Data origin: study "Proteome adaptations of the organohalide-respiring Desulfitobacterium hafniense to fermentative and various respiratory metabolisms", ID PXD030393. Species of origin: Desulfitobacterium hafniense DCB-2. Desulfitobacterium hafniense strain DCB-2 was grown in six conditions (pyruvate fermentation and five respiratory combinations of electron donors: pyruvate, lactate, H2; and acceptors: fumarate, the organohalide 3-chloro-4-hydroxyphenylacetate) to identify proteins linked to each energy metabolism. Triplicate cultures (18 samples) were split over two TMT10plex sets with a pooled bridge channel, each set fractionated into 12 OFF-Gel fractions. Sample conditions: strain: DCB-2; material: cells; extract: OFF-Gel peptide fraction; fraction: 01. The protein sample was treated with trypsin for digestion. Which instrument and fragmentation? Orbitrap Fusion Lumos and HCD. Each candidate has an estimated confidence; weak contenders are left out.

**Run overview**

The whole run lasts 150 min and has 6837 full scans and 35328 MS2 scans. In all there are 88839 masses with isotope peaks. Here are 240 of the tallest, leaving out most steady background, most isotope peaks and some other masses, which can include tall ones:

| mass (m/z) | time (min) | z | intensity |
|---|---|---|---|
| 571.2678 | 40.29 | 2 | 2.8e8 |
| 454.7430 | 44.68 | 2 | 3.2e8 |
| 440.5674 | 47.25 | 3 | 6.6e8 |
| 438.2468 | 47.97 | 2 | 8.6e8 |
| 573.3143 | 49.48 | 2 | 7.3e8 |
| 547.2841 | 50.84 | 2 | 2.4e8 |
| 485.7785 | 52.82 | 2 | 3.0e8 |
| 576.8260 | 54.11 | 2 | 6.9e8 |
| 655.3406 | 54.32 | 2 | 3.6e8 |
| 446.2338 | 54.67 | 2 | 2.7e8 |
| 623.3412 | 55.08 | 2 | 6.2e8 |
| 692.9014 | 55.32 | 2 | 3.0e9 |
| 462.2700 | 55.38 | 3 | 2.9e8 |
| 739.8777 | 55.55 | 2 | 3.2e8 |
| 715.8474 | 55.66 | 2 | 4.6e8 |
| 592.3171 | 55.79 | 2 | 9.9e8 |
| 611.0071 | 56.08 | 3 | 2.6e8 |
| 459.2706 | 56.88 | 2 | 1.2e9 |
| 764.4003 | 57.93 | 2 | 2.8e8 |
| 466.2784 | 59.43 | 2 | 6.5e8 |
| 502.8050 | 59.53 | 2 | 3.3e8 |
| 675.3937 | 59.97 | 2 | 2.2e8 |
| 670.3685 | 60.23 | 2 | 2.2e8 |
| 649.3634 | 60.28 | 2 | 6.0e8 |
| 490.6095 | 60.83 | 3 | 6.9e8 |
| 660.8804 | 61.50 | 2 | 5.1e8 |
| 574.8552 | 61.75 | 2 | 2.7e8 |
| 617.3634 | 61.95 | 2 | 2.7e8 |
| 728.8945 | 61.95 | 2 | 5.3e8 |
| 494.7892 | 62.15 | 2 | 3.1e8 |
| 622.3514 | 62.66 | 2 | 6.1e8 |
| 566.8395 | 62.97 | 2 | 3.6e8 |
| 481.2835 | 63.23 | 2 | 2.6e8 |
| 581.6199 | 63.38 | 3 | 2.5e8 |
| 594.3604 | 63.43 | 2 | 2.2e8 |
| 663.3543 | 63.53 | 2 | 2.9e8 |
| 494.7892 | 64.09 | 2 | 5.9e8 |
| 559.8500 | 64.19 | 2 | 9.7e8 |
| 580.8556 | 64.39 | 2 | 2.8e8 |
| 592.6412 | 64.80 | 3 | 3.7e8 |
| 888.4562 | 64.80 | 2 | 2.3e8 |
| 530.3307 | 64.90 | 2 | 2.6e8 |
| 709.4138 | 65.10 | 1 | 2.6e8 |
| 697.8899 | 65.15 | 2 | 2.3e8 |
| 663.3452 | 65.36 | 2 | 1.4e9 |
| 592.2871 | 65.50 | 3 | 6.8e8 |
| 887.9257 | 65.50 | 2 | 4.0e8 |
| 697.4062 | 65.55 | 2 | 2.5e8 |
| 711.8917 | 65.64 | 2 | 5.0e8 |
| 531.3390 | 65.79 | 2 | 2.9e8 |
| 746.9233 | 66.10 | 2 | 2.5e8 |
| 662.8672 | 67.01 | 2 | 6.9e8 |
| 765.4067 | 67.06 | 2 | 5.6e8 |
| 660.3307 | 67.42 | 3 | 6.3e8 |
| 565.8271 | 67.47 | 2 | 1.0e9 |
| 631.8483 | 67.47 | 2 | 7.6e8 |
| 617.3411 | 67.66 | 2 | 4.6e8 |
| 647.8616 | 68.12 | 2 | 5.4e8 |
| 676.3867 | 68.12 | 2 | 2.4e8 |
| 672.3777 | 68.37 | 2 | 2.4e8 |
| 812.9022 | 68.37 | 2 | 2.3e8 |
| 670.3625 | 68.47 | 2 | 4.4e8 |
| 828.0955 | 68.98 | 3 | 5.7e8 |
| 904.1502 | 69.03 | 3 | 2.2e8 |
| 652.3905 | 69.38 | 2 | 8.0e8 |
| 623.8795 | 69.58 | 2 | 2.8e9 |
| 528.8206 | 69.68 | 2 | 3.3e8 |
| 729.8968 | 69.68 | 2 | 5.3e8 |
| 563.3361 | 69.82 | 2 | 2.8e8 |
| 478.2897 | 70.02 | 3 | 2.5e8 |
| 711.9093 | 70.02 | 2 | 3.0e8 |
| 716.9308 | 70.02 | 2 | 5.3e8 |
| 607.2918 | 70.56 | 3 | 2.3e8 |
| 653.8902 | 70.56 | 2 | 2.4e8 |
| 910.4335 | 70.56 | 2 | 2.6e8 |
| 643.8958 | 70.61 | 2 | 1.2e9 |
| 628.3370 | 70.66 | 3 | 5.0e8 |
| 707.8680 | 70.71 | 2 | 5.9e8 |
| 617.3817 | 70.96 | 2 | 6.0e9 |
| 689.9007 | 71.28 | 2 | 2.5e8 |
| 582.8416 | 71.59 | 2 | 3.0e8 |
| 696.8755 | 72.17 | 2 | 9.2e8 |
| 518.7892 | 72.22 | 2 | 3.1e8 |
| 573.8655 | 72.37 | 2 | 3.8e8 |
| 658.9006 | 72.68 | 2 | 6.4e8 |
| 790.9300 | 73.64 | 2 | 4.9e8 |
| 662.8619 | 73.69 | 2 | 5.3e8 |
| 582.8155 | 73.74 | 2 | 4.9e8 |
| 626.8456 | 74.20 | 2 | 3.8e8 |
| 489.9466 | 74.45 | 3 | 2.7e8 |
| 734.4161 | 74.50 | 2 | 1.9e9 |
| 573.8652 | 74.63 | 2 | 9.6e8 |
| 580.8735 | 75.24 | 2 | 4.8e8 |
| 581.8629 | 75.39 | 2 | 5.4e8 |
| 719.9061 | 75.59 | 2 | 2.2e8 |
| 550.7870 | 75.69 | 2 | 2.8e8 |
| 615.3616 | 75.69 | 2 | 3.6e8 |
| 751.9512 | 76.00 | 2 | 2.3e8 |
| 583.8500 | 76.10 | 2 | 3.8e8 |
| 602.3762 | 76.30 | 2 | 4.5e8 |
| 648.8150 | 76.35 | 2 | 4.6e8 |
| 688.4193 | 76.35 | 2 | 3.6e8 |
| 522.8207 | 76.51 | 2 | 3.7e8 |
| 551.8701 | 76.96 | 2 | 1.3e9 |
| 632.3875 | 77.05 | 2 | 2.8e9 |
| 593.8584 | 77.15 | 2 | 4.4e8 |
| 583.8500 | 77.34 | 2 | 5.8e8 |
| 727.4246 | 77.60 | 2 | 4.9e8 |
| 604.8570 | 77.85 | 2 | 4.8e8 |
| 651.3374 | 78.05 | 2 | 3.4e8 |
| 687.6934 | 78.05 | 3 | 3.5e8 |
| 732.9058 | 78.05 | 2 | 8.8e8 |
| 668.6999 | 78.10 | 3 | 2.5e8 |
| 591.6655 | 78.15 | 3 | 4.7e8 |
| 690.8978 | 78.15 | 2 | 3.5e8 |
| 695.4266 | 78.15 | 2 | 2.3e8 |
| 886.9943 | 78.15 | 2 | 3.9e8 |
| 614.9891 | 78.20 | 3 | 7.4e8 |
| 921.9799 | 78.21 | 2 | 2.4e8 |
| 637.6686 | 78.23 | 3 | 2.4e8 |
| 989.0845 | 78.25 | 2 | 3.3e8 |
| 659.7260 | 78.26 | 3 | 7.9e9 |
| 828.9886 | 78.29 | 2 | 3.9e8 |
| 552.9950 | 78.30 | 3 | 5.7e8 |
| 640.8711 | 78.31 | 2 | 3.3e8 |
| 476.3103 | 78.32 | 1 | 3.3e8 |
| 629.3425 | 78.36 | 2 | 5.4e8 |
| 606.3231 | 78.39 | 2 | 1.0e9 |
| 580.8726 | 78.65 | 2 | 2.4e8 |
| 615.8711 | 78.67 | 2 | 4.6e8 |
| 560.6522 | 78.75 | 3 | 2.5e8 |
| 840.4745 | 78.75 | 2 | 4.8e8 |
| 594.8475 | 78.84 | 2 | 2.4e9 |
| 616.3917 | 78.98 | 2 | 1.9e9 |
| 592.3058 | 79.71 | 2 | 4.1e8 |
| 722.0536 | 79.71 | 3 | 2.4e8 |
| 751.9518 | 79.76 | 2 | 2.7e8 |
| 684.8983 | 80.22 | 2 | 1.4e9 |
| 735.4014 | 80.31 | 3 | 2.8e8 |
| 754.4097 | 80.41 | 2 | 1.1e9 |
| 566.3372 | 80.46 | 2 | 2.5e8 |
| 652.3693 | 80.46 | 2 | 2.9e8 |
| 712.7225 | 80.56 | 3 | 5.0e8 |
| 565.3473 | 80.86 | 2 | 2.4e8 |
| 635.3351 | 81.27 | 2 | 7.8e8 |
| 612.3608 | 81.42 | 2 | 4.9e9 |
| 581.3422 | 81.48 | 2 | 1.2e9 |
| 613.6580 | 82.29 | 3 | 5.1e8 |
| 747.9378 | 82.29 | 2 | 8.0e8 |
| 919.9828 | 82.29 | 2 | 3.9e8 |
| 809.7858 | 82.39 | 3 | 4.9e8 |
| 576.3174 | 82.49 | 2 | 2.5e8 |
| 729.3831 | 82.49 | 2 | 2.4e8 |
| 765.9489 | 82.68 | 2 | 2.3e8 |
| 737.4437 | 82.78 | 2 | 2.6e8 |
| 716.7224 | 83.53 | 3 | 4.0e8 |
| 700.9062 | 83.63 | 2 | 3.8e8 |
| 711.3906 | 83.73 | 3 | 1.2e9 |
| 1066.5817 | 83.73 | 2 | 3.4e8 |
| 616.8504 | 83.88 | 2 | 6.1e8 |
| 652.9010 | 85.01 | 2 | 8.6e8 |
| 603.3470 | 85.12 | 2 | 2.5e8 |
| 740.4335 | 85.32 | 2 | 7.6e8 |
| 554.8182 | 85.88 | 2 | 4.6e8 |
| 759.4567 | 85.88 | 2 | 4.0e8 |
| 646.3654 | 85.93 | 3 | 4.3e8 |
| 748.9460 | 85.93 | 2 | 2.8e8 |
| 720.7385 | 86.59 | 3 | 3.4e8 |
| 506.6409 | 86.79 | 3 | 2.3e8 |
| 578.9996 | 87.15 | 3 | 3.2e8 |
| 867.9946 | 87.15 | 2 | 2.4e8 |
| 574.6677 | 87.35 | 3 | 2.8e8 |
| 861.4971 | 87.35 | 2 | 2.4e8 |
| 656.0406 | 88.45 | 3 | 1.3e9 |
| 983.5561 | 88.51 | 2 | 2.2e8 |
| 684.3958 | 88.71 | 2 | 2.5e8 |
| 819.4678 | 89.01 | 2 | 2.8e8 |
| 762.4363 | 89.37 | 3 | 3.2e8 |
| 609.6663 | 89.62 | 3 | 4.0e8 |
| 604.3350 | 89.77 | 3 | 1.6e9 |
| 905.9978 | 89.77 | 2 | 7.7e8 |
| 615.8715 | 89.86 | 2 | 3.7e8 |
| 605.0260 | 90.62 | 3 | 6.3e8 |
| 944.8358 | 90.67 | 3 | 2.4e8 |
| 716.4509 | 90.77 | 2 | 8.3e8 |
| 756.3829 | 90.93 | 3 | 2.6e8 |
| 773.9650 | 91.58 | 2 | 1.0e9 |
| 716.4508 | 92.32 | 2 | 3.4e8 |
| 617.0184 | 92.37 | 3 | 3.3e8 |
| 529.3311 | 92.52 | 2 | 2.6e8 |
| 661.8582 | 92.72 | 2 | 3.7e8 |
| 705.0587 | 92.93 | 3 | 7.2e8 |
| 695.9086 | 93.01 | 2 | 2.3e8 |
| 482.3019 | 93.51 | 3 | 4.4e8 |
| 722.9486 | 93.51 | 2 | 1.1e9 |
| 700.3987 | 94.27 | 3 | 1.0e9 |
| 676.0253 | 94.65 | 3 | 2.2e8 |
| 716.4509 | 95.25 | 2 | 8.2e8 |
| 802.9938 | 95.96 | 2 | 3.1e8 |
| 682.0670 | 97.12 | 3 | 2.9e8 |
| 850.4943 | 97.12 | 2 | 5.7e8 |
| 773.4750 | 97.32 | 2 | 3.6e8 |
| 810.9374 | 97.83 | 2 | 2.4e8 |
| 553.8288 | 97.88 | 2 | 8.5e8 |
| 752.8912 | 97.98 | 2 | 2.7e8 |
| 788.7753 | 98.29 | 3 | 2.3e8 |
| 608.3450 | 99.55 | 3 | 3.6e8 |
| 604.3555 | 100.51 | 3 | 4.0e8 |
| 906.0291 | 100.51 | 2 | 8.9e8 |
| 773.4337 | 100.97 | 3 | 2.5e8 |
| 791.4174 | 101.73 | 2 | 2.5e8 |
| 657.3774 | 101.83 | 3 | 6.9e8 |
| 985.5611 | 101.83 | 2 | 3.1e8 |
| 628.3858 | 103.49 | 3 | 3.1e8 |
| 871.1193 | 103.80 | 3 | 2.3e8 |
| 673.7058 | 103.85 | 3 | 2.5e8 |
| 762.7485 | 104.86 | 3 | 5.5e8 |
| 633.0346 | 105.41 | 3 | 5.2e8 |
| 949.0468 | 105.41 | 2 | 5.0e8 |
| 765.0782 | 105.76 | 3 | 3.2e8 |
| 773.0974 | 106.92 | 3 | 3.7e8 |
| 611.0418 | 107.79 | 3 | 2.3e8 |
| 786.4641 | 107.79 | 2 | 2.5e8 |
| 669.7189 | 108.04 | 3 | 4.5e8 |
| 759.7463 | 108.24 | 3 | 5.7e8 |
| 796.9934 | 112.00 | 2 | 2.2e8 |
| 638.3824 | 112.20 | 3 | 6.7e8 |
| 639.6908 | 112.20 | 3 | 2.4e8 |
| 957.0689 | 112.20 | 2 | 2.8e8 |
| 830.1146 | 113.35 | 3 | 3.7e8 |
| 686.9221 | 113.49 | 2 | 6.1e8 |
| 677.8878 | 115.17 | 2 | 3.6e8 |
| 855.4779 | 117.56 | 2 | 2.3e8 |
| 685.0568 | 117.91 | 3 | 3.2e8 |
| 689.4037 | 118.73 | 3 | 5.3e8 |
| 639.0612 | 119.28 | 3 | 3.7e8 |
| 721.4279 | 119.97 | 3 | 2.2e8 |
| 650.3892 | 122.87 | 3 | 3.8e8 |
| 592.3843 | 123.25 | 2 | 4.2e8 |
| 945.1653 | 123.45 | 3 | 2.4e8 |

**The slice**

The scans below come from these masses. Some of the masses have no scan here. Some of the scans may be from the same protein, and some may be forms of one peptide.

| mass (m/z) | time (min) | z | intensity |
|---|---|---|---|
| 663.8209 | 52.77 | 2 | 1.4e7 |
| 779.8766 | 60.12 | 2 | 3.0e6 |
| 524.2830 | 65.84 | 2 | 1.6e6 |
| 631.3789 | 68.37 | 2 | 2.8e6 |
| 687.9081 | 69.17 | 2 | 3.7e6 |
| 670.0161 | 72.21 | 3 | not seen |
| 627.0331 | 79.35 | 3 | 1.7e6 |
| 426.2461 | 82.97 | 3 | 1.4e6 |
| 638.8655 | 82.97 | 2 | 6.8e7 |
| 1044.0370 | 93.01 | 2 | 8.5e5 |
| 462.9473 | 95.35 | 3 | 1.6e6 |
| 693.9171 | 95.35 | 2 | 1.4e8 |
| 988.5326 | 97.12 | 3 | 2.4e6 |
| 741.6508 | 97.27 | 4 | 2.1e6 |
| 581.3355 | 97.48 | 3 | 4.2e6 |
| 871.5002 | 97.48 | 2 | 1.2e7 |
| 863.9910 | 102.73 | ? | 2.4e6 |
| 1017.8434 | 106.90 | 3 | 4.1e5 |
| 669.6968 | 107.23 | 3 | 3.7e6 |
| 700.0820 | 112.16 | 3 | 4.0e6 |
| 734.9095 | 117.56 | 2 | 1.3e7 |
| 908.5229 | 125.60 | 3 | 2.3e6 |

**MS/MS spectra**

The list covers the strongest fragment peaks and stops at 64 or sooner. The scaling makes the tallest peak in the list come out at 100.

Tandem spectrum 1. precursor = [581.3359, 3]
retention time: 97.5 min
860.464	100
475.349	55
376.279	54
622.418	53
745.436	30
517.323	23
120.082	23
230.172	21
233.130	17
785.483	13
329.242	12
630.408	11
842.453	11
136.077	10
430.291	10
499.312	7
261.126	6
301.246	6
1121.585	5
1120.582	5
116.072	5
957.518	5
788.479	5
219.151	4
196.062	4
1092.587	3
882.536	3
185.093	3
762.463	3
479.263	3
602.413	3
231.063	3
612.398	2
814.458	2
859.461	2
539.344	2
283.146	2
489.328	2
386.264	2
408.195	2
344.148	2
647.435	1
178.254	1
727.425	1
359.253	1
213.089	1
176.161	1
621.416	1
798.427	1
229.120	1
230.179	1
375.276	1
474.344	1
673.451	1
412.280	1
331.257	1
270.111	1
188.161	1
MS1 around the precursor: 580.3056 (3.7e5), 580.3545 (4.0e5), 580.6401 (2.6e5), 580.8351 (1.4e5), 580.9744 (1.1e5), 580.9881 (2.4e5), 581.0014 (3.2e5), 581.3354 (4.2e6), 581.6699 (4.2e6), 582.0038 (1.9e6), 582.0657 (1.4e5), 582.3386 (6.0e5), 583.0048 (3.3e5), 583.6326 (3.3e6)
Interpreted peaks: b6 at 860.46, y2 at 475.35, y1 at 376.28, y3 at 622.42, b5 at 745.44, b3 at 517.32, imm F at 120.08, whole tag at 230.17, int(PY-CO) at 233.13, y4 at 785.48, b1 at 329.24, b4 at 630.41, b6-H2O at 842.45, imm Y at 136.08, b2 at 430.29, b3-H2O at 499.31, int(PY) at 261.13, a1 at 301.25, b8 isotope at 1121.59, b8 at 1120.58, b7 at 957.52, a8 at 1092.59, y5 at 882.54, int(DP-CO) at 185.09, a4 at 602.41, int(DD) at 231.06, b4-H2O at 612.40, a3 at 489.33, int(PYF) at 408.20, int(LDD) at 344.15, b5-H2O at 727.43, y1-NH3 at 359.25, int(DP) at 213.09, int(LD) at 229.12, b2-H2O at 412.28
Best match: [TMT6plex]-VTSLDDPYFVK[TMT6plex]
Confidence: 99%
Source protein: Alanine dehydrogenase (Dhaf_2068, B8FRW7)

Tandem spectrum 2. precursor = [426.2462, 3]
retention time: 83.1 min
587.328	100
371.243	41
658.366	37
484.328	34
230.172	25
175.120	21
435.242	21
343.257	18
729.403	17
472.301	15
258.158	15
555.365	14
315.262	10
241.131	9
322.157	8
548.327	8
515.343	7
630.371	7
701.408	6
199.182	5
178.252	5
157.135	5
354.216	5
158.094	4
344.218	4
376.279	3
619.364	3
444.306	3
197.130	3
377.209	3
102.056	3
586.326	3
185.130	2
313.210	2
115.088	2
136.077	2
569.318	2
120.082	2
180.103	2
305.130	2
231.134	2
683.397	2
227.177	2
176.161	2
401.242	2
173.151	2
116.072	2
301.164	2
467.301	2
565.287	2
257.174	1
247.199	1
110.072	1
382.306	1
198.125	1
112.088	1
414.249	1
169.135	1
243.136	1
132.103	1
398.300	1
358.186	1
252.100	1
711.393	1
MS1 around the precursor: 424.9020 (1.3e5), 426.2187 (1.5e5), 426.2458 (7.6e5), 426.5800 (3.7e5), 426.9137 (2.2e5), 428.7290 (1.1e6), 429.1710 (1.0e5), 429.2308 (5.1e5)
Interpreted peaks: b3 at 587.33, y3-CH4SO at 371.24, b4 at 658.37, y4-CH4SO at 484.33, whole tag at 230.17, y1 at 175.12, y3 at 435.24, b1 at 343.26, b5 at 729.40, b2 at 472.30, y2-CH4SO at 258.16, y5-CH4SO at 555.37, a1 at 315.26, y2 at 322.16, y4 at 548.33, a4 at 630.37, a5 at 701.41, int(LL-CO) at 199.18, int(AL-CO) at 157.14, y1-NH3 at 158.09, y5 at 619.36, a2 at 444.31, imm E at 102.06, int(AL) at 185.13, b3-H2O at 569.32, y2-NH3 at 305.13, int(LL) at 227.18, imm R-NH3 at 112.09, b5-H2O at 711.39
Best match: [TMT6plex]-IEDAALLM[Oxidation]R
Confidence: 99%
Source protein: CBS domain containing protein (Dhaf_4941, B8G0J8)

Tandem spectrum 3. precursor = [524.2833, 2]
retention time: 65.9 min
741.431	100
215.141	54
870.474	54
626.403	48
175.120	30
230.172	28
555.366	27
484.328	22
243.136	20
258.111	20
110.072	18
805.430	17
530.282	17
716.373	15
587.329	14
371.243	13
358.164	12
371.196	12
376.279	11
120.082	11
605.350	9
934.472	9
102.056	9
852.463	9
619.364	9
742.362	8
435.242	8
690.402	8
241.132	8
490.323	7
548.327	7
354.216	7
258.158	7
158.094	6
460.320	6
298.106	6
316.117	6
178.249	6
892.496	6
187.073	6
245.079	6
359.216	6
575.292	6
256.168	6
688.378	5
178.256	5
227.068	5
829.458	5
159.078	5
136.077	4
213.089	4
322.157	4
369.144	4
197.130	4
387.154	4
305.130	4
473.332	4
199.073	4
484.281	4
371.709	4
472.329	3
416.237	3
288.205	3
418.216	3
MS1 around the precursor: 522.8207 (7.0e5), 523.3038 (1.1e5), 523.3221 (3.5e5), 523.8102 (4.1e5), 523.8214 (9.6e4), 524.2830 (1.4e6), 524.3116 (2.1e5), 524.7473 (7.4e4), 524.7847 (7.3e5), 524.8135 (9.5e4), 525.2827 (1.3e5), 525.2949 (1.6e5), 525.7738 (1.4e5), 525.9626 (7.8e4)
Against scan 2, this peptide measures about 229.16 Da lighter. Recurring here: that scan's y1, y2, y3, y4 and y5. Shifted by that mass: scan 2's b2 to 243.14, b3 to 358.16.
Interpreted peaks: y7-CH4SO at 741.43, a2 at 215.14, y8-CH4SO at 870.47, y6-CH4SO at 626.40, y1 at 175.12, y5-CH4SO at 555.37, y4-CH4SO at 484.33, b2 at 243.14, int(DAA) at 258.11, y7 at 805.43, y3-CH4SO at 371.24, b3 at 358.16, int(DAAL) at 371.20, y8 at 934.47, imm E at 102.06, y5 at 619.36, y3 at 435.24, y6 at 690.40, y4 at 548.33, y2-CH4SO at 258.16, y1-NH3 at 158.09, int(EDA-H2O) at 298.11, int(EDA) at 316.12, int(AAL) at 256.17, y2 at 322.16, int(EDAA) at 387.15, y2-NH3 at 305.13, y3-NH3 at 418.22
Best match: IEDAALLM[Oxidation]R
Confidence: 99%
Source protein: CBS domain containing protein (Dhaf_4941, B8G0J8)

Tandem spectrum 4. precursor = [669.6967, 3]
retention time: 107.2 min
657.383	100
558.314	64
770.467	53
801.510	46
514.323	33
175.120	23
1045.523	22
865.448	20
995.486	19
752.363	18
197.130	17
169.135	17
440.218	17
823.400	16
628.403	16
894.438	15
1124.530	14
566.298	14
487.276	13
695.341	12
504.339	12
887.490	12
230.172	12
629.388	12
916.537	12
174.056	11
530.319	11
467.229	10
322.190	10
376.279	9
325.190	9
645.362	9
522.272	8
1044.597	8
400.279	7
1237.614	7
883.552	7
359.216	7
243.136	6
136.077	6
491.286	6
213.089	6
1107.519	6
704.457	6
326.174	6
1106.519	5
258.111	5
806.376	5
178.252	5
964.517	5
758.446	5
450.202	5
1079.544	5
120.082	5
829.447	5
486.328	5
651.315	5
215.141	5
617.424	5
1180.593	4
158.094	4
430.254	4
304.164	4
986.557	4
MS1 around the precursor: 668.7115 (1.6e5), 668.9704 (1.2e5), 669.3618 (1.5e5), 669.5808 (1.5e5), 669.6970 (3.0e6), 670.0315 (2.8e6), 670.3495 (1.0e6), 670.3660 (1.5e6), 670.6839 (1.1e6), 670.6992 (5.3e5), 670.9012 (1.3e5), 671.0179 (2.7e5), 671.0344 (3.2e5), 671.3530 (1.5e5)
Interpreted peaks: b5 at 657.38, b4 at 558.31, b6 at 770.47, y1 at 175.12, y8 at 995.49, y6 at 823.40, y7 at 894.44, y9 at 1124.53, y4 at 566.30, b3 at 487.28, y5 at 695.34, whole tag at 230.17, a5 at 629.39, a4 at 530.32, y3 at 467.23, y10 at 1237.61, b7 at 883.55, b1 at 359.22, int(LE) at 243.14, imm Y at 136.08, y9-H2O isotope at 1107.52, y9-H2O at 1106.52, int(QE) at 258.11, y6-NH3 at 806.38, y3-NH3 at 450.20, int(LE-CO) at 215.14, y1-NH3 at 158.09, b2 at 430.25, y2 at 304.16
Best match: [TMT6plex]-EAGAVILETAQEVYER
Confidence: 99%
Source protein: Alanine dehydrogenase (Dhaf_2068, B8FRW7)

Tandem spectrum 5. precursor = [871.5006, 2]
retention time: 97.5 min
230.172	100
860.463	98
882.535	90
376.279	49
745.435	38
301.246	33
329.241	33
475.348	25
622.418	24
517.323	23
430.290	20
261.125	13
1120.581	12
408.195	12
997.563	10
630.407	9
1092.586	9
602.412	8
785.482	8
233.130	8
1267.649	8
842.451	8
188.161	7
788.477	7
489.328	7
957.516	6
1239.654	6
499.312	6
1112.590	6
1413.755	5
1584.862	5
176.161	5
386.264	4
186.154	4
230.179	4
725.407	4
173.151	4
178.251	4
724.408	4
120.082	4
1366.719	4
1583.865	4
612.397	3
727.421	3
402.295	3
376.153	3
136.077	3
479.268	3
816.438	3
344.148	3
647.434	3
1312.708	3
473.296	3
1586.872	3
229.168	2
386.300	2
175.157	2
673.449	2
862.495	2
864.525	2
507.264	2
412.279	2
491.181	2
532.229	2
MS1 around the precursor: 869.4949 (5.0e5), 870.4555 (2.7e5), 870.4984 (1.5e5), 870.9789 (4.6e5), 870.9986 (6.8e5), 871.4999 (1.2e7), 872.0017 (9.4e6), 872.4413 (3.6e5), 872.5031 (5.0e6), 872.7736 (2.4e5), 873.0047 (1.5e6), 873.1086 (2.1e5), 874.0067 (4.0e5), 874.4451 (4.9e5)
The same neutral mass as scan 1, at another charge and at about the same time. Shared peaks include scan 1's b6, b7, b8, y1, y2, y3, y4 and y5.
Interpreted peaks: whole tag at 230.17, b6 at 860.46, y5 at 882.54, y1 at 376.28, b5 at 745.44, a1 at 301.25, b1 at 329.24, y2 at 475.35, y3 at 622.42, b3 at 517.32, b2 at 430.29, int(PY) at 261.13, b8 at 1120.58, int(PYF) at 408.20, y6 at 997.56, b4 at 630.41, a8 at 1092.59, a4 at 602.41, y4 at 785.48, int(PY-CO) at 233.13, b9 at 1267.65, b6-H2O at 842.45, a3 at 489.33, b7 at 957.52, a9 at 1239.65, b3-H2O at 499.31, y7 at 1112.59, y10 at 1413.76, imm F at 120.08, b10 at 1366.72, b4-H2O at 612.40, b5-H2O at 727.42, a2 at 402.30, int(DPY) at 376.15, imm Y at 136.08, int(LDD) at 344.15, y9 at 1312.71, prec-H2O 2+ at 862.50, int(PYFV) at 507.26, b2-H2O at 412.28, int(DDPY) at 491.18
Best match: [TMT6plex]-VTSLDDPYFVK[TMT6plex]
Confidence: 99%
Source protein: Alanine dehydrogenase (Dhaf_2068, B8FRW7)

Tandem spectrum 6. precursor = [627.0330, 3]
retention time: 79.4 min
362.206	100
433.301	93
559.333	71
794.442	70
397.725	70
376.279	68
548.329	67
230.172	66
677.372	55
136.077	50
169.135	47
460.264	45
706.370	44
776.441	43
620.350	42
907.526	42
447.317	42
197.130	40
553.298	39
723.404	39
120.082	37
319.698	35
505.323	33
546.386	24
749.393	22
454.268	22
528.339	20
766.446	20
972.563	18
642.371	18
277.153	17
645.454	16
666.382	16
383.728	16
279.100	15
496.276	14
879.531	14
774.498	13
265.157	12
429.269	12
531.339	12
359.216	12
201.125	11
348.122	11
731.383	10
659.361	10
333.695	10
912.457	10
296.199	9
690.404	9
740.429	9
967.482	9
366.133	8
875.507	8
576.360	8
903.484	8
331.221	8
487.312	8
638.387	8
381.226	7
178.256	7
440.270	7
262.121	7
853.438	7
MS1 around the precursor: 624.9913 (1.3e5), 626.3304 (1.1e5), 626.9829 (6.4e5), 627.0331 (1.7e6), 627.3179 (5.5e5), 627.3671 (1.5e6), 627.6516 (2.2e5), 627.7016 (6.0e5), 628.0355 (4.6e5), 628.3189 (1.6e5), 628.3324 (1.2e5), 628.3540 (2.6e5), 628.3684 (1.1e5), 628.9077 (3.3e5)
Interpreted peaks: b5 2+ at 362.21, y2 at 433.30, b6 at 794.44, b6 2+ at 397.73, y1 at 376.28, y3 at 548.33, whole tag at 230.17, y4 at 677.37, int(PV-CO) at 169.14, y5 at 776.44, b7 at 907.53, int(PV) at 197.13, b3 at 553.30, b5 at 723.40, b7 2+ at 454.27, a6 at 766.45, y7 at 972.56, b3 2+ at 277.15, b4 at 666.38, b2 at 496.28, a7 at 879.53, b1 at 359.22, y4-H2O at 659.36, b4 2+ at 333.70, int(PVV) at 296.20, y6 at 875.51, a1 at 331.22, a4 at 638.39
Best match: [TMT6plex]-EHGIGALPVVEN[Deamidated]GK[TMT6plex]
Confidence: 99%
Source protein: CBS domain containing protein (Dhaf_4941, B8G0J8)

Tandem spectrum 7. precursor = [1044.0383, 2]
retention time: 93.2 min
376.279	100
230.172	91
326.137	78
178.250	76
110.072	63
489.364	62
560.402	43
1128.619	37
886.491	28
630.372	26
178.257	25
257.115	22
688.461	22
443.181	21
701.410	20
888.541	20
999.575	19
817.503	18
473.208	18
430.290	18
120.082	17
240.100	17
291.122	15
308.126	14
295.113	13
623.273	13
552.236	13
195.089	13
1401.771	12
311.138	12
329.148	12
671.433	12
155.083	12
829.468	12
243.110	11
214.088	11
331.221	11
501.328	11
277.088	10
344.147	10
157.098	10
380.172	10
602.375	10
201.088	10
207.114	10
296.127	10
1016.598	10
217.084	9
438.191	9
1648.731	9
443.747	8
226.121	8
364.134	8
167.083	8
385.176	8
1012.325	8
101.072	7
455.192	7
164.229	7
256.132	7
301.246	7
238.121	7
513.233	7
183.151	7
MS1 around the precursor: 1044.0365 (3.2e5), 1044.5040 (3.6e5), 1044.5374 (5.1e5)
Interpreted peaks: whole tag at 230.17, imm H at 110.07, b9 at 1128.62, b7 at 886.49, b4 at 630.37, int(PSEE) at 443.18, b5 at 701.41, b8 at 999.58, b2 at 430.29, imm F at 120.08, int(EAQ-H2O) at 311.14, int(EAQ) at 329.15, b6 at 829.47, b1 at 331.22, b3 at 501.33, a4 at 602.38, imm Q at 101.07
Best match: [TMT6plex]-TVAEAQGLEHTPSEELF
Confidence: 99%
Source protein: Alanine dehydrogenase (Dhaf_2068, B8FRW7)

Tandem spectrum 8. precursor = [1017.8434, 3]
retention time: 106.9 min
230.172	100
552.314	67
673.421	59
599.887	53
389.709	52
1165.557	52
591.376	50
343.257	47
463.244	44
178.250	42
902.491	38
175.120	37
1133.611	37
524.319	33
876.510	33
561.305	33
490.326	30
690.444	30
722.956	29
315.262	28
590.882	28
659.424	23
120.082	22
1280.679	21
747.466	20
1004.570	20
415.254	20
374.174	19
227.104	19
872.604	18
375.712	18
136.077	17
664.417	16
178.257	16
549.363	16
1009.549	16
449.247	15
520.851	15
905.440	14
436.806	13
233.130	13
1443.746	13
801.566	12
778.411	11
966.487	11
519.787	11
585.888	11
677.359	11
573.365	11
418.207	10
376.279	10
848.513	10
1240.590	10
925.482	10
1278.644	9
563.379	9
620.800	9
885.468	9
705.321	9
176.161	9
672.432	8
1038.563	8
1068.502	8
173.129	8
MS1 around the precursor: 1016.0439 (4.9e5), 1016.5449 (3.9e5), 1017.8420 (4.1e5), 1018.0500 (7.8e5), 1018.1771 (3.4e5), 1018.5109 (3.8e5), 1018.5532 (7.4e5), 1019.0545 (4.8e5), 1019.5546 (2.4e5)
Interpreted peaks: whole tag at 230.17, b3 at 552.31, b5 2+ at 389.71, y10 at 1165.56, b6 2+ at 463.24, y1 at 175.12, a3 at 524.32, b8-H2O 2+ at 561.31, imm F at 120.08, b2 at 415.25, int(PEF) at 374.17, imm Y at 136.08, y8 at 905.44, b5 at 778.41, b7 2+ at 519.79, b10 2+ at 677.36, y3 at 418.21, b6 at 925.48, y11 at 1278.64, y6 at 705.32, b7 at 1038.56, y9 at 1068.50
Best match: [TMT6plex]-ANHPEFITVDFSGELPYSLASEQDR
Confidence: 99%
Source protein: 16S rRNA (cytosine(967)-C(5))-methyltransferase (Dhaf_3851, B8FS79)

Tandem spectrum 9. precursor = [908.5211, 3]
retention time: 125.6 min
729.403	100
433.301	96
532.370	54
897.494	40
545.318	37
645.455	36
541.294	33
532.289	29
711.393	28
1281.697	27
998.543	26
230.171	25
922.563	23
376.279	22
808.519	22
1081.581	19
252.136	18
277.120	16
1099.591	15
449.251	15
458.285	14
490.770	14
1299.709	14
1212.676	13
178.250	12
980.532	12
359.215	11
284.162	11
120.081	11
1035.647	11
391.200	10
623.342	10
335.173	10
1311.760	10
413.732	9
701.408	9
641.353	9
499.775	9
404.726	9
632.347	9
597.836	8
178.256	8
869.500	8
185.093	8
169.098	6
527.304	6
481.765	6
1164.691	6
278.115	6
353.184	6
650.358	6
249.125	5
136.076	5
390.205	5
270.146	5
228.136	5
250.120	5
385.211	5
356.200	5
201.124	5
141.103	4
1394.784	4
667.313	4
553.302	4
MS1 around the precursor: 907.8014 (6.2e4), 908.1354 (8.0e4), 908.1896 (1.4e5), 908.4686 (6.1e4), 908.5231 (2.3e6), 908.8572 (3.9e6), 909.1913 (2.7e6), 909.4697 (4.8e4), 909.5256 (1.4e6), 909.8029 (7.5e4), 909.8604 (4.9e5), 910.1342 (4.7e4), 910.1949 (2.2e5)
Interpreted peaks: b5 at 729.40, y2 at 433.30, y3 at 532.37, b7 at 897.49, b3 at 545.32, y4 at 645.46, b5-H2O at 711.39, b11-H2O at 1281.70, b8 at 998.54, whole tag at 230.17, y6 at 922.56, y1 at 376.28, y5 at 808.52, b9-H2O at 1081.58, int(PAT-H2O) at 252.14, int(FE) at 277.12, b9 at 1099.59, b2 at 458.29, b11 at 1299.71, b10 at 1212.68, b8-H2O at 980.53, b1 at 359.22, int(VSP) at 284.16, imm F at 120.08, y7 at 1035.65, int(LNY) at 391.20, y9 at 1311.76, a5 at 701.41, a7 at 869.50, int(SP) at 185.09, int(PA) at 169.10, b3-H2O at 527.30, y8 at 1164.69, int(NY) at 278.12, int(PSPA) at 353.18, int(FE-CO) at 249.13, imm Y at 136.08, int(IFE) at 390.21, int(PAT) at 270.15, int(LN) at 228.14, int(NY-CO) at 250.12, int(LS) at 201.12, int(PA-CO) at 141.10, b12-H2O at 1394.78
Best match: [TMT6plex]-EVSPSPATTLSIFELNYLVGK[TMT6plex]
Confidence: 99%
Source protein: CBS domain containing protein (Dhaf_4941, B8G0J8)

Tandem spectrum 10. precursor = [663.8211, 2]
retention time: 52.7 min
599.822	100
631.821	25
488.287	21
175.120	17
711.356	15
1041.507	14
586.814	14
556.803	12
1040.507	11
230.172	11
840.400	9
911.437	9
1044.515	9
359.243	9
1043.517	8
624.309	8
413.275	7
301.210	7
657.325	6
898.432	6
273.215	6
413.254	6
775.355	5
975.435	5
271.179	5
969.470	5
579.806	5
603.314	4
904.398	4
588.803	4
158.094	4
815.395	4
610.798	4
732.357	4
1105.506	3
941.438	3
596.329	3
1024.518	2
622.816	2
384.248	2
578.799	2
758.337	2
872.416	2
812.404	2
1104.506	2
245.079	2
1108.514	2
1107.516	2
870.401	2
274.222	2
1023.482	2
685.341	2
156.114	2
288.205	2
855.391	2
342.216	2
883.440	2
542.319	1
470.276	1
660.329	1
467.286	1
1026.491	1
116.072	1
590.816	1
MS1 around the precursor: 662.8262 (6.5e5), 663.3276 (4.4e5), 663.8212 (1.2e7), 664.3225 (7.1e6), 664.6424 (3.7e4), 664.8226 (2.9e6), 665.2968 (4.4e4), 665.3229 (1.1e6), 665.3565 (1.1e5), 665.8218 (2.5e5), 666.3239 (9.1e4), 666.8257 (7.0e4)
Interpreted peaks: prec-CH4SO 2+ at 631.82, y4 at 488.29, y1 at 175.12, whole tag at 230.17, y3 at 359.24, b1 at 301.21, a1 at 273.22, b5-CH4SO at 775.36, b7-CH4SO at 975.44, y2-NH3 at 271.18, y5 at 603.31, b6-CH4SO at 904.40, y1-NH3 at 158.09, y7-CH4SO at 815.40, y6 at 732.36, b2-CH4SO at 384.25, y2 at 288.21, y3-NH3 at 342.22, y4-H2O at 470.28, b4-CH4SO at 660.33
Best match: [TMT6plex]-AM[Oxidation]M[Oxidation]EDEALR
Confidence: 99%
Source protein: Alanine dehydrogenase (Dhaf_2068, B8FRW7)

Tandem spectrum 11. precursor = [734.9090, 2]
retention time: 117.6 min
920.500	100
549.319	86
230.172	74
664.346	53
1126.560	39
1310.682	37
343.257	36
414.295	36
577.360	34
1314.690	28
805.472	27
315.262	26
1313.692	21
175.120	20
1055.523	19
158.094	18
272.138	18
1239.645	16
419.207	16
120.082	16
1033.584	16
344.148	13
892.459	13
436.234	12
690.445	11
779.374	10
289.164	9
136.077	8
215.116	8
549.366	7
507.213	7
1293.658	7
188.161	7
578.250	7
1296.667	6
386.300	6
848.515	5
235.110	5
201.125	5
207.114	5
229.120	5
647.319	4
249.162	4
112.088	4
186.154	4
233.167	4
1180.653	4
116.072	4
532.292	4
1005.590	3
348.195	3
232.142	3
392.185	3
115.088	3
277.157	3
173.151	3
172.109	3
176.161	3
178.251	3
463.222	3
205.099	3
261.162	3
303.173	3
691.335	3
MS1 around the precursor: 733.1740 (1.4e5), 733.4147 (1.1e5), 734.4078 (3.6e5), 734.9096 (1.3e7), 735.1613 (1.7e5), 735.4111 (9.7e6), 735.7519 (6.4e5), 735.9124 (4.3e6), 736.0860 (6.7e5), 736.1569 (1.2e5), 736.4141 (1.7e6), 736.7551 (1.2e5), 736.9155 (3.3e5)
Interpreted peaks: b6 at 920.50, y5 at 549.32, whole tag at 230.17, y6 at 664.35, y10 at 1126.56, b1 at 343.26, b2 at 414.30, b3 at 577.36, b5 at 805.47, a1 at 315.26, y1 at 175.12, y9 at 1055.52, y1-NH3 at 158.09, y3-NH3 at 272.14, y4-NH3 at 419.21, imm F at 120.08, b7 at 1033.58, int(LDD) at 344.15, y8 at 892.46, y4 at 436.23, b4 at 690.45, y7 at 779.37, y3 at 289.16, imm Y at 136.08, y2-NH3 at 215.12, a3 at 549.37, int(YLDD) at 507.21, a2 at 386.30, int(AY) at 235.11, int(LD-CO) at 201.13, int(AY-CO) at 207.11, int(LD) at 229.12, y6-NH3 at 647.32, int(YL-CO) at 249.16, imm R-NH3 at 112.09, int(IF-CO) at 233.17, b8 at 1180.65, y5-NH3 at 532.29, a7 at 1005.59, int(AYL) at 348.20, y2 at 232.14, int(YLD) at 392.19, int(YL) at 277.16, int(AYLD) at 463.22, int(FG) at 205.10, int(IF) at 261.16
Best match: [TMT6plex]-LAYLDDIFGGR
Confidence: 99%
Source protein: Alanine dehydrogenase (Dhaf_2068, B8FRW7)

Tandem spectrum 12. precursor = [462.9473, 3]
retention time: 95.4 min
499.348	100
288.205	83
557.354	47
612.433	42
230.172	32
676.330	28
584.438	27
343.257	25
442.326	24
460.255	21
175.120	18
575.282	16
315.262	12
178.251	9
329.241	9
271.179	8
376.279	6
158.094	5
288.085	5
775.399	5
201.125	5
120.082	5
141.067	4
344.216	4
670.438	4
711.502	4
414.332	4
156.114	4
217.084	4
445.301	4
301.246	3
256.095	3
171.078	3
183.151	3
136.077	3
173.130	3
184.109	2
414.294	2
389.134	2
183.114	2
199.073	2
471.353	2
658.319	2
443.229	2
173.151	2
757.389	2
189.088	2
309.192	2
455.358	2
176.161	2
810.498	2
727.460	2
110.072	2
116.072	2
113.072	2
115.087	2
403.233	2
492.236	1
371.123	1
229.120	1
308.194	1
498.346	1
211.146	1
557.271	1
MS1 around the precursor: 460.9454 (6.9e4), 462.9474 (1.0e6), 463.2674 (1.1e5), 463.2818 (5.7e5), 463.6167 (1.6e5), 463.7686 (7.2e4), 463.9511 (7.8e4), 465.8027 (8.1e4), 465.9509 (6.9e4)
Interpreted peaks: b3 at 499.35, y2 at 288.21, b4 at 612.43, whole tag at 230.17, y6 at 676.33, a4 at 584.44, b1 at 343.26, b2 at 442.33, y4 at 460.26, y1 at 175.12, y5 at 575.28, a1 at 315.26, y2-NH3 at 271.18, y1-NH3 at 158.09, int(DGD) at 288.09, y7 at 775.40, int(VT) at 201.13, b5 at 711.50, a2 at 414.33, int(TD) at 217.08, int(VT-CO) at 173.13, int(TDGD) at 389.13, int(VT-H2O) at 183.11, int(TD-H2O) at 199.07, a3 at 471.35, y6-H2O at 658.32, y4-NH3 at 443.23, y7-H2O at 757.39, int(TD-CO) at 189.09, y3 at 403.23, int(DL) at 229.12, y5-H2O at 557.27
Best match: [TMT6plex]-LVGIVTDGDLR
Confidence: 99%
Source protein: CBS domain containing protein (Dhaf_4941, B8G0J8)

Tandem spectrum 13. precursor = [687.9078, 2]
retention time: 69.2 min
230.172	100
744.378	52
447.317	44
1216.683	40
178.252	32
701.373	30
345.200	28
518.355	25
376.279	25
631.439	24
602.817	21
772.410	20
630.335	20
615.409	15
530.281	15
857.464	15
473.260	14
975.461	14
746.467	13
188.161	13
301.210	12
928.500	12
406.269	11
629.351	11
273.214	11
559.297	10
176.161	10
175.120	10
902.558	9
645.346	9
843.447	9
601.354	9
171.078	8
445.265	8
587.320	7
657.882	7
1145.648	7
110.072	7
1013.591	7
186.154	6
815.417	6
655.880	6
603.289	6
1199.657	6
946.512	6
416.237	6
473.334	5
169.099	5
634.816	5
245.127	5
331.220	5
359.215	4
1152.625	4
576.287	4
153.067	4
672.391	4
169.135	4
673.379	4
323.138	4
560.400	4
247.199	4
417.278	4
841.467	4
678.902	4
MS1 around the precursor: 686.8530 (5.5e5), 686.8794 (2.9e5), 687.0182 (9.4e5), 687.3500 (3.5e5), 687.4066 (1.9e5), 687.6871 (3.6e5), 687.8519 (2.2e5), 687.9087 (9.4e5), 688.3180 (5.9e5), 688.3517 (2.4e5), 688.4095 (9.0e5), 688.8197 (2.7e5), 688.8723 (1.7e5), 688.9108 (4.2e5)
Interpreted peaks: whole tag at 230.17, b5 at 744.38, y2 at 447.32, b1 at 345.20, y1 at 376.28, y4 at 631.44, y5 at 746.47, b7 at 928.50, b4 at 629.35, a4 at 601.35, y8-NH3 at 1013.59, b6 at 815.42, b2 at 416.24, y3 at 560.40, prec-H2O 2+ at 678.90
Best match: [TMT6plex]-DAVNDALAK[TMT6plex]
Confidence: 90%
Runners-up: [TMT6plex]-DANVDALAK[TMT6plex] (10%)
Two adjacent residues could be the other way round.
Source protein: Urocanate reductase (Dhaf_1713, B8FPU5)

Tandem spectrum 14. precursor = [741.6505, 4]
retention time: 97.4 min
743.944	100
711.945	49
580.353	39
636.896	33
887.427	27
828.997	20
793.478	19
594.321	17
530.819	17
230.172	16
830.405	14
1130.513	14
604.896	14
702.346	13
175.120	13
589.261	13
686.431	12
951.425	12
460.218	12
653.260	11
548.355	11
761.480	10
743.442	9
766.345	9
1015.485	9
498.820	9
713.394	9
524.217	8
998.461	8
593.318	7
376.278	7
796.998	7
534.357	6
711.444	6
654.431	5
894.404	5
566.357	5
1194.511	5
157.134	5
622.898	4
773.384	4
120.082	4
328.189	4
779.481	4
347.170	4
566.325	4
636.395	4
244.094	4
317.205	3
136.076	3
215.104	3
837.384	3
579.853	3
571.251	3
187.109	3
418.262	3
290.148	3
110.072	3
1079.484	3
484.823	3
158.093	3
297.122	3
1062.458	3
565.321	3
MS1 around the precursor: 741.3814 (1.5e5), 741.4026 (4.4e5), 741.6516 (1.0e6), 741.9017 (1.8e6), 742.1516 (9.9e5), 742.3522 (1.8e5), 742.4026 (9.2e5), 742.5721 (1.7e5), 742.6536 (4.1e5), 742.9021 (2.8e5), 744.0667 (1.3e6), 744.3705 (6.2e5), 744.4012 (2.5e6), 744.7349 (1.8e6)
Interpreted peaks: b10 2+ at 743.94, b7 2+ at 580.35, b8 2+ at 636.90, y9-CH4SO at 887.43, b12 2+ at 829.00, b11 2+ at 793.48, b6 2+ at 530.82, whole tag at 230.17, y8-CH4SO at 830.41, y11-CH4SO at 1130.51, y6-CH4SO at 702.35, y1 at 175.12, y5-CH4SO at 589.26, b9 2+ at 686.43, y9 at 951.43, y4-CH4SO at 460.22, y5 at 653.26, y6 at 766.35, y10-CH4SO at 1015.49, y4 at 524.22, y8 at 894.40, y11 at 1194.51, y7-CH4SO at 773.38, int(LVD) at 328.19, int(DQ) at 244.09, int(VD) at 215.10, y7 at 837.38, int(VD-CO) at 187.11, b3 2+ at 418.26, y2 at 290.15, y10 at 1079.48, y1-NH3 at 158.09, y10-NH3 at 1062.46
Best match: [TMT6plex]-TM[Oxidation]K[TMT6plex]PGAVLVDVAIDQGGAIESM[Oxidation]DR
Confidence: 99%
Source protein: Alanine dehydrogenase (Dhaf_2068, B8FRW7)

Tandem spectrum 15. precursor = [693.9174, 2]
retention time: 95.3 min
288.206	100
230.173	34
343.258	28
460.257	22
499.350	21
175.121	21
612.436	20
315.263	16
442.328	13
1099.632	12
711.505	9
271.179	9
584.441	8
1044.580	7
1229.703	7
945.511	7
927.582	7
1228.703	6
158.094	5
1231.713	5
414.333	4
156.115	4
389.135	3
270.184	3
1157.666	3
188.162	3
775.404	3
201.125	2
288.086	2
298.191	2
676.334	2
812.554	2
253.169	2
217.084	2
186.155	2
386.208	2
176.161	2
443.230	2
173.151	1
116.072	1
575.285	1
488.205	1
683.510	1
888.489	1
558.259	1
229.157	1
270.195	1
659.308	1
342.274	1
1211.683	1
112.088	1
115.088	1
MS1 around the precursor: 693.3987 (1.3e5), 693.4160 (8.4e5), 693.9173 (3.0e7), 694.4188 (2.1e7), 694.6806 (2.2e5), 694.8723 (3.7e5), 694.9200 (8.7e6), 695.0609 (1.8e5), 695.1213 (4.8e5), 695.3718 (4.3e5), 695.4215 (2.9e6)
Same neutral mass as scan 12, in a different charge state and at about the same time. Shared peaks include scan 12's b4, b5, y1, y2, y4, y5, y6 and y7.
Interpreted peaks: y2 at 288.21, whole tag at 230.17, b1 at 343.26, y4 at 460.26, b3 at 499.35, y1 at 175.12, b4 at 612.44, a1 at 315.26, b2 at 442.33, b9 at 1099.63, b5 at 711.51, y2-NH3 at 271.18, a4 at 584.44, y10 at 1044.58, y9 at 945.51, b7 at 927.58, y1-NH3 at 158.09, a2 at 414.33, int(TDGD) at 389.14, int(VGI) at 270.18, y7 at 775.40, int(VT) at 201.13, int(DGD) at 288.09, y6 at 676.33, b6 at 812.55, int(TD) at 217.08, y3-NH3 at 386.21, y4-NH3 at 443.23, y5 at 575.29, a5 at 683.51, y8 at 888.49, y5-NH3 at 558.26, y2-H2O at 270.20, y6-NH3 at 659.31, imm R-NH3 at 112.09
Best match: [TMT6plex]-LVGIVTDGDLR
Confidence: 99%
Source protein: CBS domain containing protein (Dhaf_4941, B8G0J8)

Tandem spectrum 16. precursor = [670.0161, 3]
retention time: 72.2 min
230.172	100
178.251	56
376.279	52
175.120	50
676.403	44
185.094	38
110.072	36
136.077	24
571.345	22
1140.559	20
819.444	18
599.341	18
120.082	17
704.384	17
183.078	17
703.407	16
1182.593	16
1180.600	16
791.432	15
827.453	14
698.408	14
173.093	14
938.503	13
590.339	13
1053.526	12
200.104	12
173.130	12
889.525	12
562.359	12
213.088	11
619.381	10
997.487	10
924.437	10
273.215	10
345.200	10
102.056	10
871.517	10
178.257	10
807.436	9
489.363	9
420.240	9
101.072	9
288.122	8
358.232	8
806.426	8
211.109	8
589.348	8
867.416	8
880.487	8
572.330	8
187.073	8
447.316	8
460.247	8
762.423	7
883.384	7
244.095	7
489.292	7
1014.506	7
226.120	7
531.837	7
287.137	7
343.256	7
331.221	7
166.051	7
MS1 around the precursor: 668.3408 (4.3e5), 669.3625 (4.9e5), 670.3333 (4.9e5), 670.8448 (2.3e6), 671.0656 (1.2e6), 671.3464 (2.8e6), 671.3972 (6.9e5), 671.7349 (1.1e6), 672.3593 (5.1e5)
Interpreted peaks: no ion series assigned
Best match: unidentified

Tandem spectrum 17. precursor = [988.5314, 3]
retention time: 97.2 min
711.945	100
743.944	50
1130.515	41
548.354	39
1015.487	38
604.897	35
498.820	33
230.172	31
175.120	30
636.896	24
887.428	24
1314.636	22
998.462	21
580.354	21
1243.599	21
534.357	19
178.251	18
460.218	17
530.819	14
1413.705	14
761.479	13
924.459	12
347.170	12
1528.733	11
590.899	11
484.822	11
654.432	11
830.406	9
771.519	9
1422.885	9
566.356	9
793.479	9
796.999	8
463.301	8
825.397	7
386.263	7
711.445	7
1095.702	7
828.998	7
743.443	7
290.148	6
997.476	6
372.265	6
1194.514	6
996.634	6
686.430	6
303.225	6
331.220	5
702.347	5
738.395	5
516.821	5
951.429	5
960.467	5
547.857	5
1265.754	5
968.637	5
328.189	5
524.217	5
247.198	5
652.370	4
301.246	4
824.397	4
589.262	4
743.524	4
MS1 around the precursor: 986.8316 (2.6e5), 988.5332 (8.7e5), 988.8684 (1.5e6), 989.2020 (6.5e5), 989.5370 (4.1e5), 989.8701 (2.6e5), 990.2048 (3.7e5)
The same neutral mass as scan 14, at another charge and at about the same time. The peaks in common include scan 14's b10 2+, b11 2+, b12 2+, y1, y2, y4, y9 and y11.
Interpreted peaks: b10 2+ at 743.94, y11-CH4SO at 1130.52, y10-CH4SO at 1015.49, whole tag at 230.17, y1 at 175.12, b8 2+ at 636.90, y9-CH4SO at 887.43, y13-CH4SO at 1314.64, b7 2+ at 580.35, y12-CH4SO at 1243.60, y4-CH4SO at 460.22, b6 2+ at 530.82, y14-CH4SO at 1413.71, y15-CH4SO at 1528.73, y8-CH4SO at 830.41, b3-CH4SO at 771.52, b10-CH4SO at 1422.89, b11 2+ at 793.48, b7-CH4SO at 1095.70, b12 2+ at 829.00, y2 at 290.15, y11 at 1194.51, b6-CH4SO at 996.63, b9 2+ at 686.43, a1 at 303.23, b1 at 331.22, y6-CH4SO at 702.35, y9 at 951.43, int(LVD) at 328.19, y4 at 524.22, y5-CH4SO at 589.26
Best match: [TMT6plex]-TM[Oxidation]K[TMT6plex]PGAVLVDVAIDQGGAIESM[Oxidation]DR
Confidence: 99%
Source protein: Alanine dehydrogenase (Dhaf_2068, B8FRW7)

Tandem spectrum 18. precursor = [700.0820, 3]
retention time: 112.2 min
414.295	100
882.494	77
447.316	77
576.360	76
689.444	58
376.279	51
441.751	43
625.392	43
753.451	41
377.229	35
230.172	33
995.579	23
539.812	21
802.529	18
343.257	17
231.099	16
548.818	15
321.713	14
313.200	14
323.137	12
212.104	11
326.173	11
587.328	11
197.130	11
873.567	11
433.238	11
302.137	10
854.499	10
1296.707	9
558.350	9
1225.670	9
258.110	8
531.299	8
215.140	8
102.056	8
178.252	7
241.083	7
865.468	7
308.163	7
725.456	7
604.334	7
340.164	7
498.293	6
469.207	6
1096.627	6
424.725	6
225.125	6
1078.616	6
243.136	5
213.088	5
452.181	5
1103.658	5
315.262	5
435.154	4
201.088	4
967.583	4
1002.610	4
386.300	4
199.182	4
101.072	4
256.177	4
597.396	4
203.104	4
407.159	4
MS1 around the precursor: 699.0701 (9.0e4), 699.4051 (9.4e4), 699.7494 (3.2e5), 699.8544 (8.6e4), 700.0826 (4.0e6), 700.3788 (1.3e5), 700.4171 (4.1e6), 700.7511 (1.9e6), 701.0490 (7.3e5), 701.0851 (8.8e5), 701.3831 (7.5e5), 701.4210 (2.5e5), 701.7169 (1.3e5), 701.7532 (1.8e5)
Interpreted peaks: b2 at 414.30, b6 at 882.49, y2 at 447.32, y3 at 576.36, y4 at 689.44, y1 at 376.28, b4 at 625.39, b5 at 753.45, whole tag at 230.17, b7 at 995.58, y5 at 802.53, b1 at 343.26, int(TE) at 231.10, int(PN) at 212.10, int(LT-H2O) at 197.13, y6 at 873.57, int(TEA) at 302.14, a6 at 854.50, b10 at 1296.71, y3-H2O at 558.35, b9 at 1225.67, int(QE) at 258.11, int(LT) at 215.14, imm E at 102.06, b6-NH3 at 865.47, a5 at 725.46, int(PNQ) at 340.16, int(PNQE) at 469.21, b8 at 1096.63, int(EL-H2O) at 225.13, b8-H2O at 1078.62, int(EL) at 243.14, int(TE-H2O) at 213.09, y8 at 1103.66, a1 at 315.26, int(EA) at 201.09, a7 at 967.58, y7 at 1002.61, a2 at 386.30, imm Q at 101.07, a4 at 597.40, int(TE-CO) at 203.10
Best match: [TMT6plex]-LAPNQELTEALLEAK[TMT6plex]
Confidence: 99%
Source protein: Alanine dehydrogenase (Dhaf_2068, B8FRW7)

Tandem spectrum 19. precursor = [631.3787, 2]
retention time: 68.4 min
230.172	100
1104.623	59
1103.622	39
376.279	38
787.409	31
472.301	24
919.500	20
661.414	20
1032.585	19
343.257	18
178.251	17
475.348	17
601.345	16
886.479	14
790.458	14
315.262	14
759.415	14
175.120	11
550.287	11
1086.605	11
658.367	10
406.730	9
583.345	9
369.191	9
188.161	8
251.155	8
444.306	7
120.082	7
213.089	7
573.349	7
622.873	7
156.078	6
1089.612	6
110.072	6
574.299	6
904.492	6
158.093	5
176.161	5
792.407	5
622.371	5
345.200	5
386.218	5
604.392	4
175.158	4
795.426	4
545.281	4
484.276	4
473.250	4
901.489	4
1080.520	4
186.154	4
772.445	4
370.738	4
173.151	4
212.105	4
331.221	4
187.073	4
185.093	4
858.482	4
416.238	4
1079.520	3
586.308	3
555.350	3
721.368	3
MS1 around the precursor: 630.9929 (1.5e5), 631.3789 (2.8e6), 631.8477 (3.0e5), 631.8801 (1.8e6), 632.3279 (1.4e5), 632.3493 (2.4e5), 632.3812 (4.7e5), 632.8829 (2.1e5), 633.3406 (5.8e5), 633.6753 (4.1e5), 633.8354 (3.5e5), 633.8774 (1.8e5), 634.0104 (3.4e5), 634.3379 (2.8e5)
Interpreted peaks: whole tag at 230.17, y1 at 376.28, b5 at 787.41, b2 at 472.30, y6 at 919.50, y4 at 661.41, b1 at 343.26, y2 at 475.35, b3 at 601.35, b6 at 886.48, y5 at 790.46, a1 at 315.26, a5 at 759.42, b4 at 658.37, a2 at 444.31, a3 at 573.35, prec-H2O 2+ isotope at 622.87, prec-H2O 2+ at 622.37, y3 at 604.39, y6-H2O at 901.49, y5-H2O at 772.45, a6 at 858.48
Best match: [TMT6plex]-LEEGEVK[TMT6plex]
Confidence: 40%
Runners-up: [TMT6plex]-LEEEGVK[TMT6plex] (30%)
Two adjacent residues could be the other way round.

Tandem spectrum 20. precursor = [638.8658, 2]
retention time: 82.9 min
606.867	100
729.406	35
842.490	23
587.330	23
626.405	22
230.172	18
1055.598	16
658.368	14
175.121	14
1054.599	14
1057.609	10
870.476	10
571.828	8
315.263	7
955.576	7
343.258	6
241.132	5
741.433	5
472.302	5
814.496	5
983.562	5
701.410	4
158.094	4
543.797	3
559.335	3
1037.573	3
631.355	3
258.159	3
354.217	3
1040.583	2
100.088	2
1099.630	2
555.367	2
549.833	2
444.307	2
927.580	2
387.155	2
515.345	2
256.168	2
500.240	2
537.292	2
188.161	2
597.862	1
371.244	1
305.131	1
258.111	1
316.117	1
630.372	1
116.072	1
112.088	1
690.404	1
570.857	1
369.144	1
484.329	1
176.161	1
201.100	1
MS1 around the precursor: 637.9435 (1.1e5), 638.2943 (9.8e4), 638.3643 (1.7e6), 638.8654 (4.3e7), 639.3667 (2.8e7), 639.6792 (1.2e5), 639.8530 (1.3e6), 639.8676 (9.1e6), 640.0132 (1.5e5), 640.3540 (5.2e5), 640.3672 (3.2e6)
The same neutral mass as scan 2, at another charge and at about the same time. The peaks in common include that scan's b1, b2, b3, b4, b5 and y1.
Interpreted peaks: prec-CH4SO 2+ at 606.87, b5 at 729.41, b6 at 842.49, b3 at 587.33, y6-CH4SO at 626.41, whole tag at 230.17, b4 at 658.37, y1 at 175.12, y8-CH4SO at 870.48, a1 at 315.26, b7 at 955.58, b1 at 343.26, y7-CH4SO at 741.43, b2 at 472.30, a6 at 814.50, a5 at 701.41, y1-NH3 at 158.09, a3 at 559.34, y2-CH4SO at 258.16, y5-CH4SO at 555.37, a2 at 444.31, a7 at 927.58, int(EDAA) at 387.16, int(AAL) at 256.17, y3-CH4SO at 371.24, y2-NH3 at 305.13, int(DAA) at 258.11, int(EDA) at 316.12, a4 at 630.37, imm R-NH3 at 112.09, y6 at 690.40, y4-CH4SO at 484.33
Best match: [TMT6plex]-IEDAALLM[Oxidation]R
Confidence: 99%
Source protein: CBS domain containing protein (Dhaf_4941, B8G0J8)

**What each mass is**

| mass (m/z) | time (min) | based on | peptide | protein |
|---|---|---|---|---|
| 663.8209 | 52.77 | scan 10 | [TMT6plex]-AM[Oxidation]M[Oxidation]EDEALR | Alanine dehydrogenase (B8FRW7) |
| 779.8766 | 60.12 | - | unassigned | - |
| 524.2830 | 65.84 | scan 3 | IEDAALLM[Oxidation]R | CBS domain containing protein (B8G0J8) |
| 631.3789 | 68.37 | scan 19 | [TMT6plex]-LEEGEVK[TMT6plex] (only a guess) | - |
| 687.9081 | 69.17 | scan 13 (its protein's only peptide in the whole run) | [TMT6plex]-DAVNDALAK[TMT6plex] | Urocanate reductase (B8FPU5) (rests on one peptide) |
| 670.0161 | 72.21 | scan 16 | unassigned | - |
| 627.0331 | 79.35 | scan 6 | [TMT6plex]-EHGIGALPVVEN[Deamidated]GK[TMT6plex] | CBS domain containing protein (B8G0J8) |
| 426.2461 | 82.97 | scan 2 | [TMT6plex]-IEDAALLM[Oxidation]R | CBS domain containing protein (B8G0J8) |
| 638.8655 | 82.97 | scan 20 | [TMT6plex]-IEDAALLM[Oxidation]R | CBS domain containing protein (B8G0J8) |
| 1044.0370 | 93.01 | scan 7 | [TMT6plex]-TVAEAQGLEHTPSEELF | Alanine dehydrogenase (B8FRW7) |
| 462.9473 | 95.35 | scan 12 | [TMT6plex]-LVGIVTDGDLR | CBS domain containing protein (B8G0J8) |
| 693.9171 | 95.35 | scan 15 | [TMT6plex]-LVGIVTDGDLR | CBS domain containing protein (B8G0J8) |
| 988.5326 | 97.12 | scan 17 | [TMT6plex]-TM[Oxidation]K[TMT6plex]PGAVLVDVAIDQGGAIESM[Oxidation]DR | Alanine dehydrogenase (B8FRW7) |
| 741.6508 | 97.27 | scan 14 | [TMT6plex]-TM[Oxidation]K[TMT6plex]PGAVLVDVAIDQGGAIESM[Oxidation]DR | Alanine dehydrogenase (B8FRW7) |
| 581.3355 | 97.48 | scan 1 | [TMT6plex]-VTSLDDPYFVK[TMT6plex] | Alanine dehydrogenase (B8FRW7) |
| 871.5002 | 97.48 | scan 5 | [TMT6plex]-VTSLDDPYFVK[TMT6plex] | Alanine dehydrogenase (B8FRW7) |
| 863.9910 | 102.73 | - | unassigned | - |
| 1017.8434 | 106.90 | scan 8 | [TMT6plex]-ANHPEFITVDFSGELPYSLASEQDR | 16S rRNA (cytosine(967)-C(5))-methyltransferase (B8FS79) |
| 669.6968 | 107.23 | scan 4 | [TMT6plex]-EAGAVILETAQEVYER | Alanine dehydrogenase (B8FRW7) |
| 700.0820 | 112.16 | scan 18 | [TMT6plex]-LAPNQELTEALLEAK[TMT6plex] | Alanine dehydrogenase (B8FRW7) |
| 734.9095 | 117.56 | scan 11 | [TMT6plex]-LAYLDDIFGGR | Alanine dehydrogenase (B8FRW7) |
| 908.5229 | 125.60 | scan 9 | [TMT6plex]-EVSPSPATTLSIFELNYLVGK[TMT6plex] | CBS domain containing protein (B8G0J8) |

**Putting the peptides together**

- Scans 1, 4, 5, 7, 10, 11, 14, 17 and 18: 7 peptides of Alanine dehydrogenase (Dhaf_2068, B8FRW7). These scans cover residues 52-67, 97-111, 204-214, 257-291, 333-341 and 355-371 of its 371 residues.
- Scans 2, 3, 6, 9, 12, 15 and 20: 4 peptides of CBS domain containing protein (Dhaf_4941, B8G0J8). These scans cover residues 43-74 and 94-116 of its 208 residues.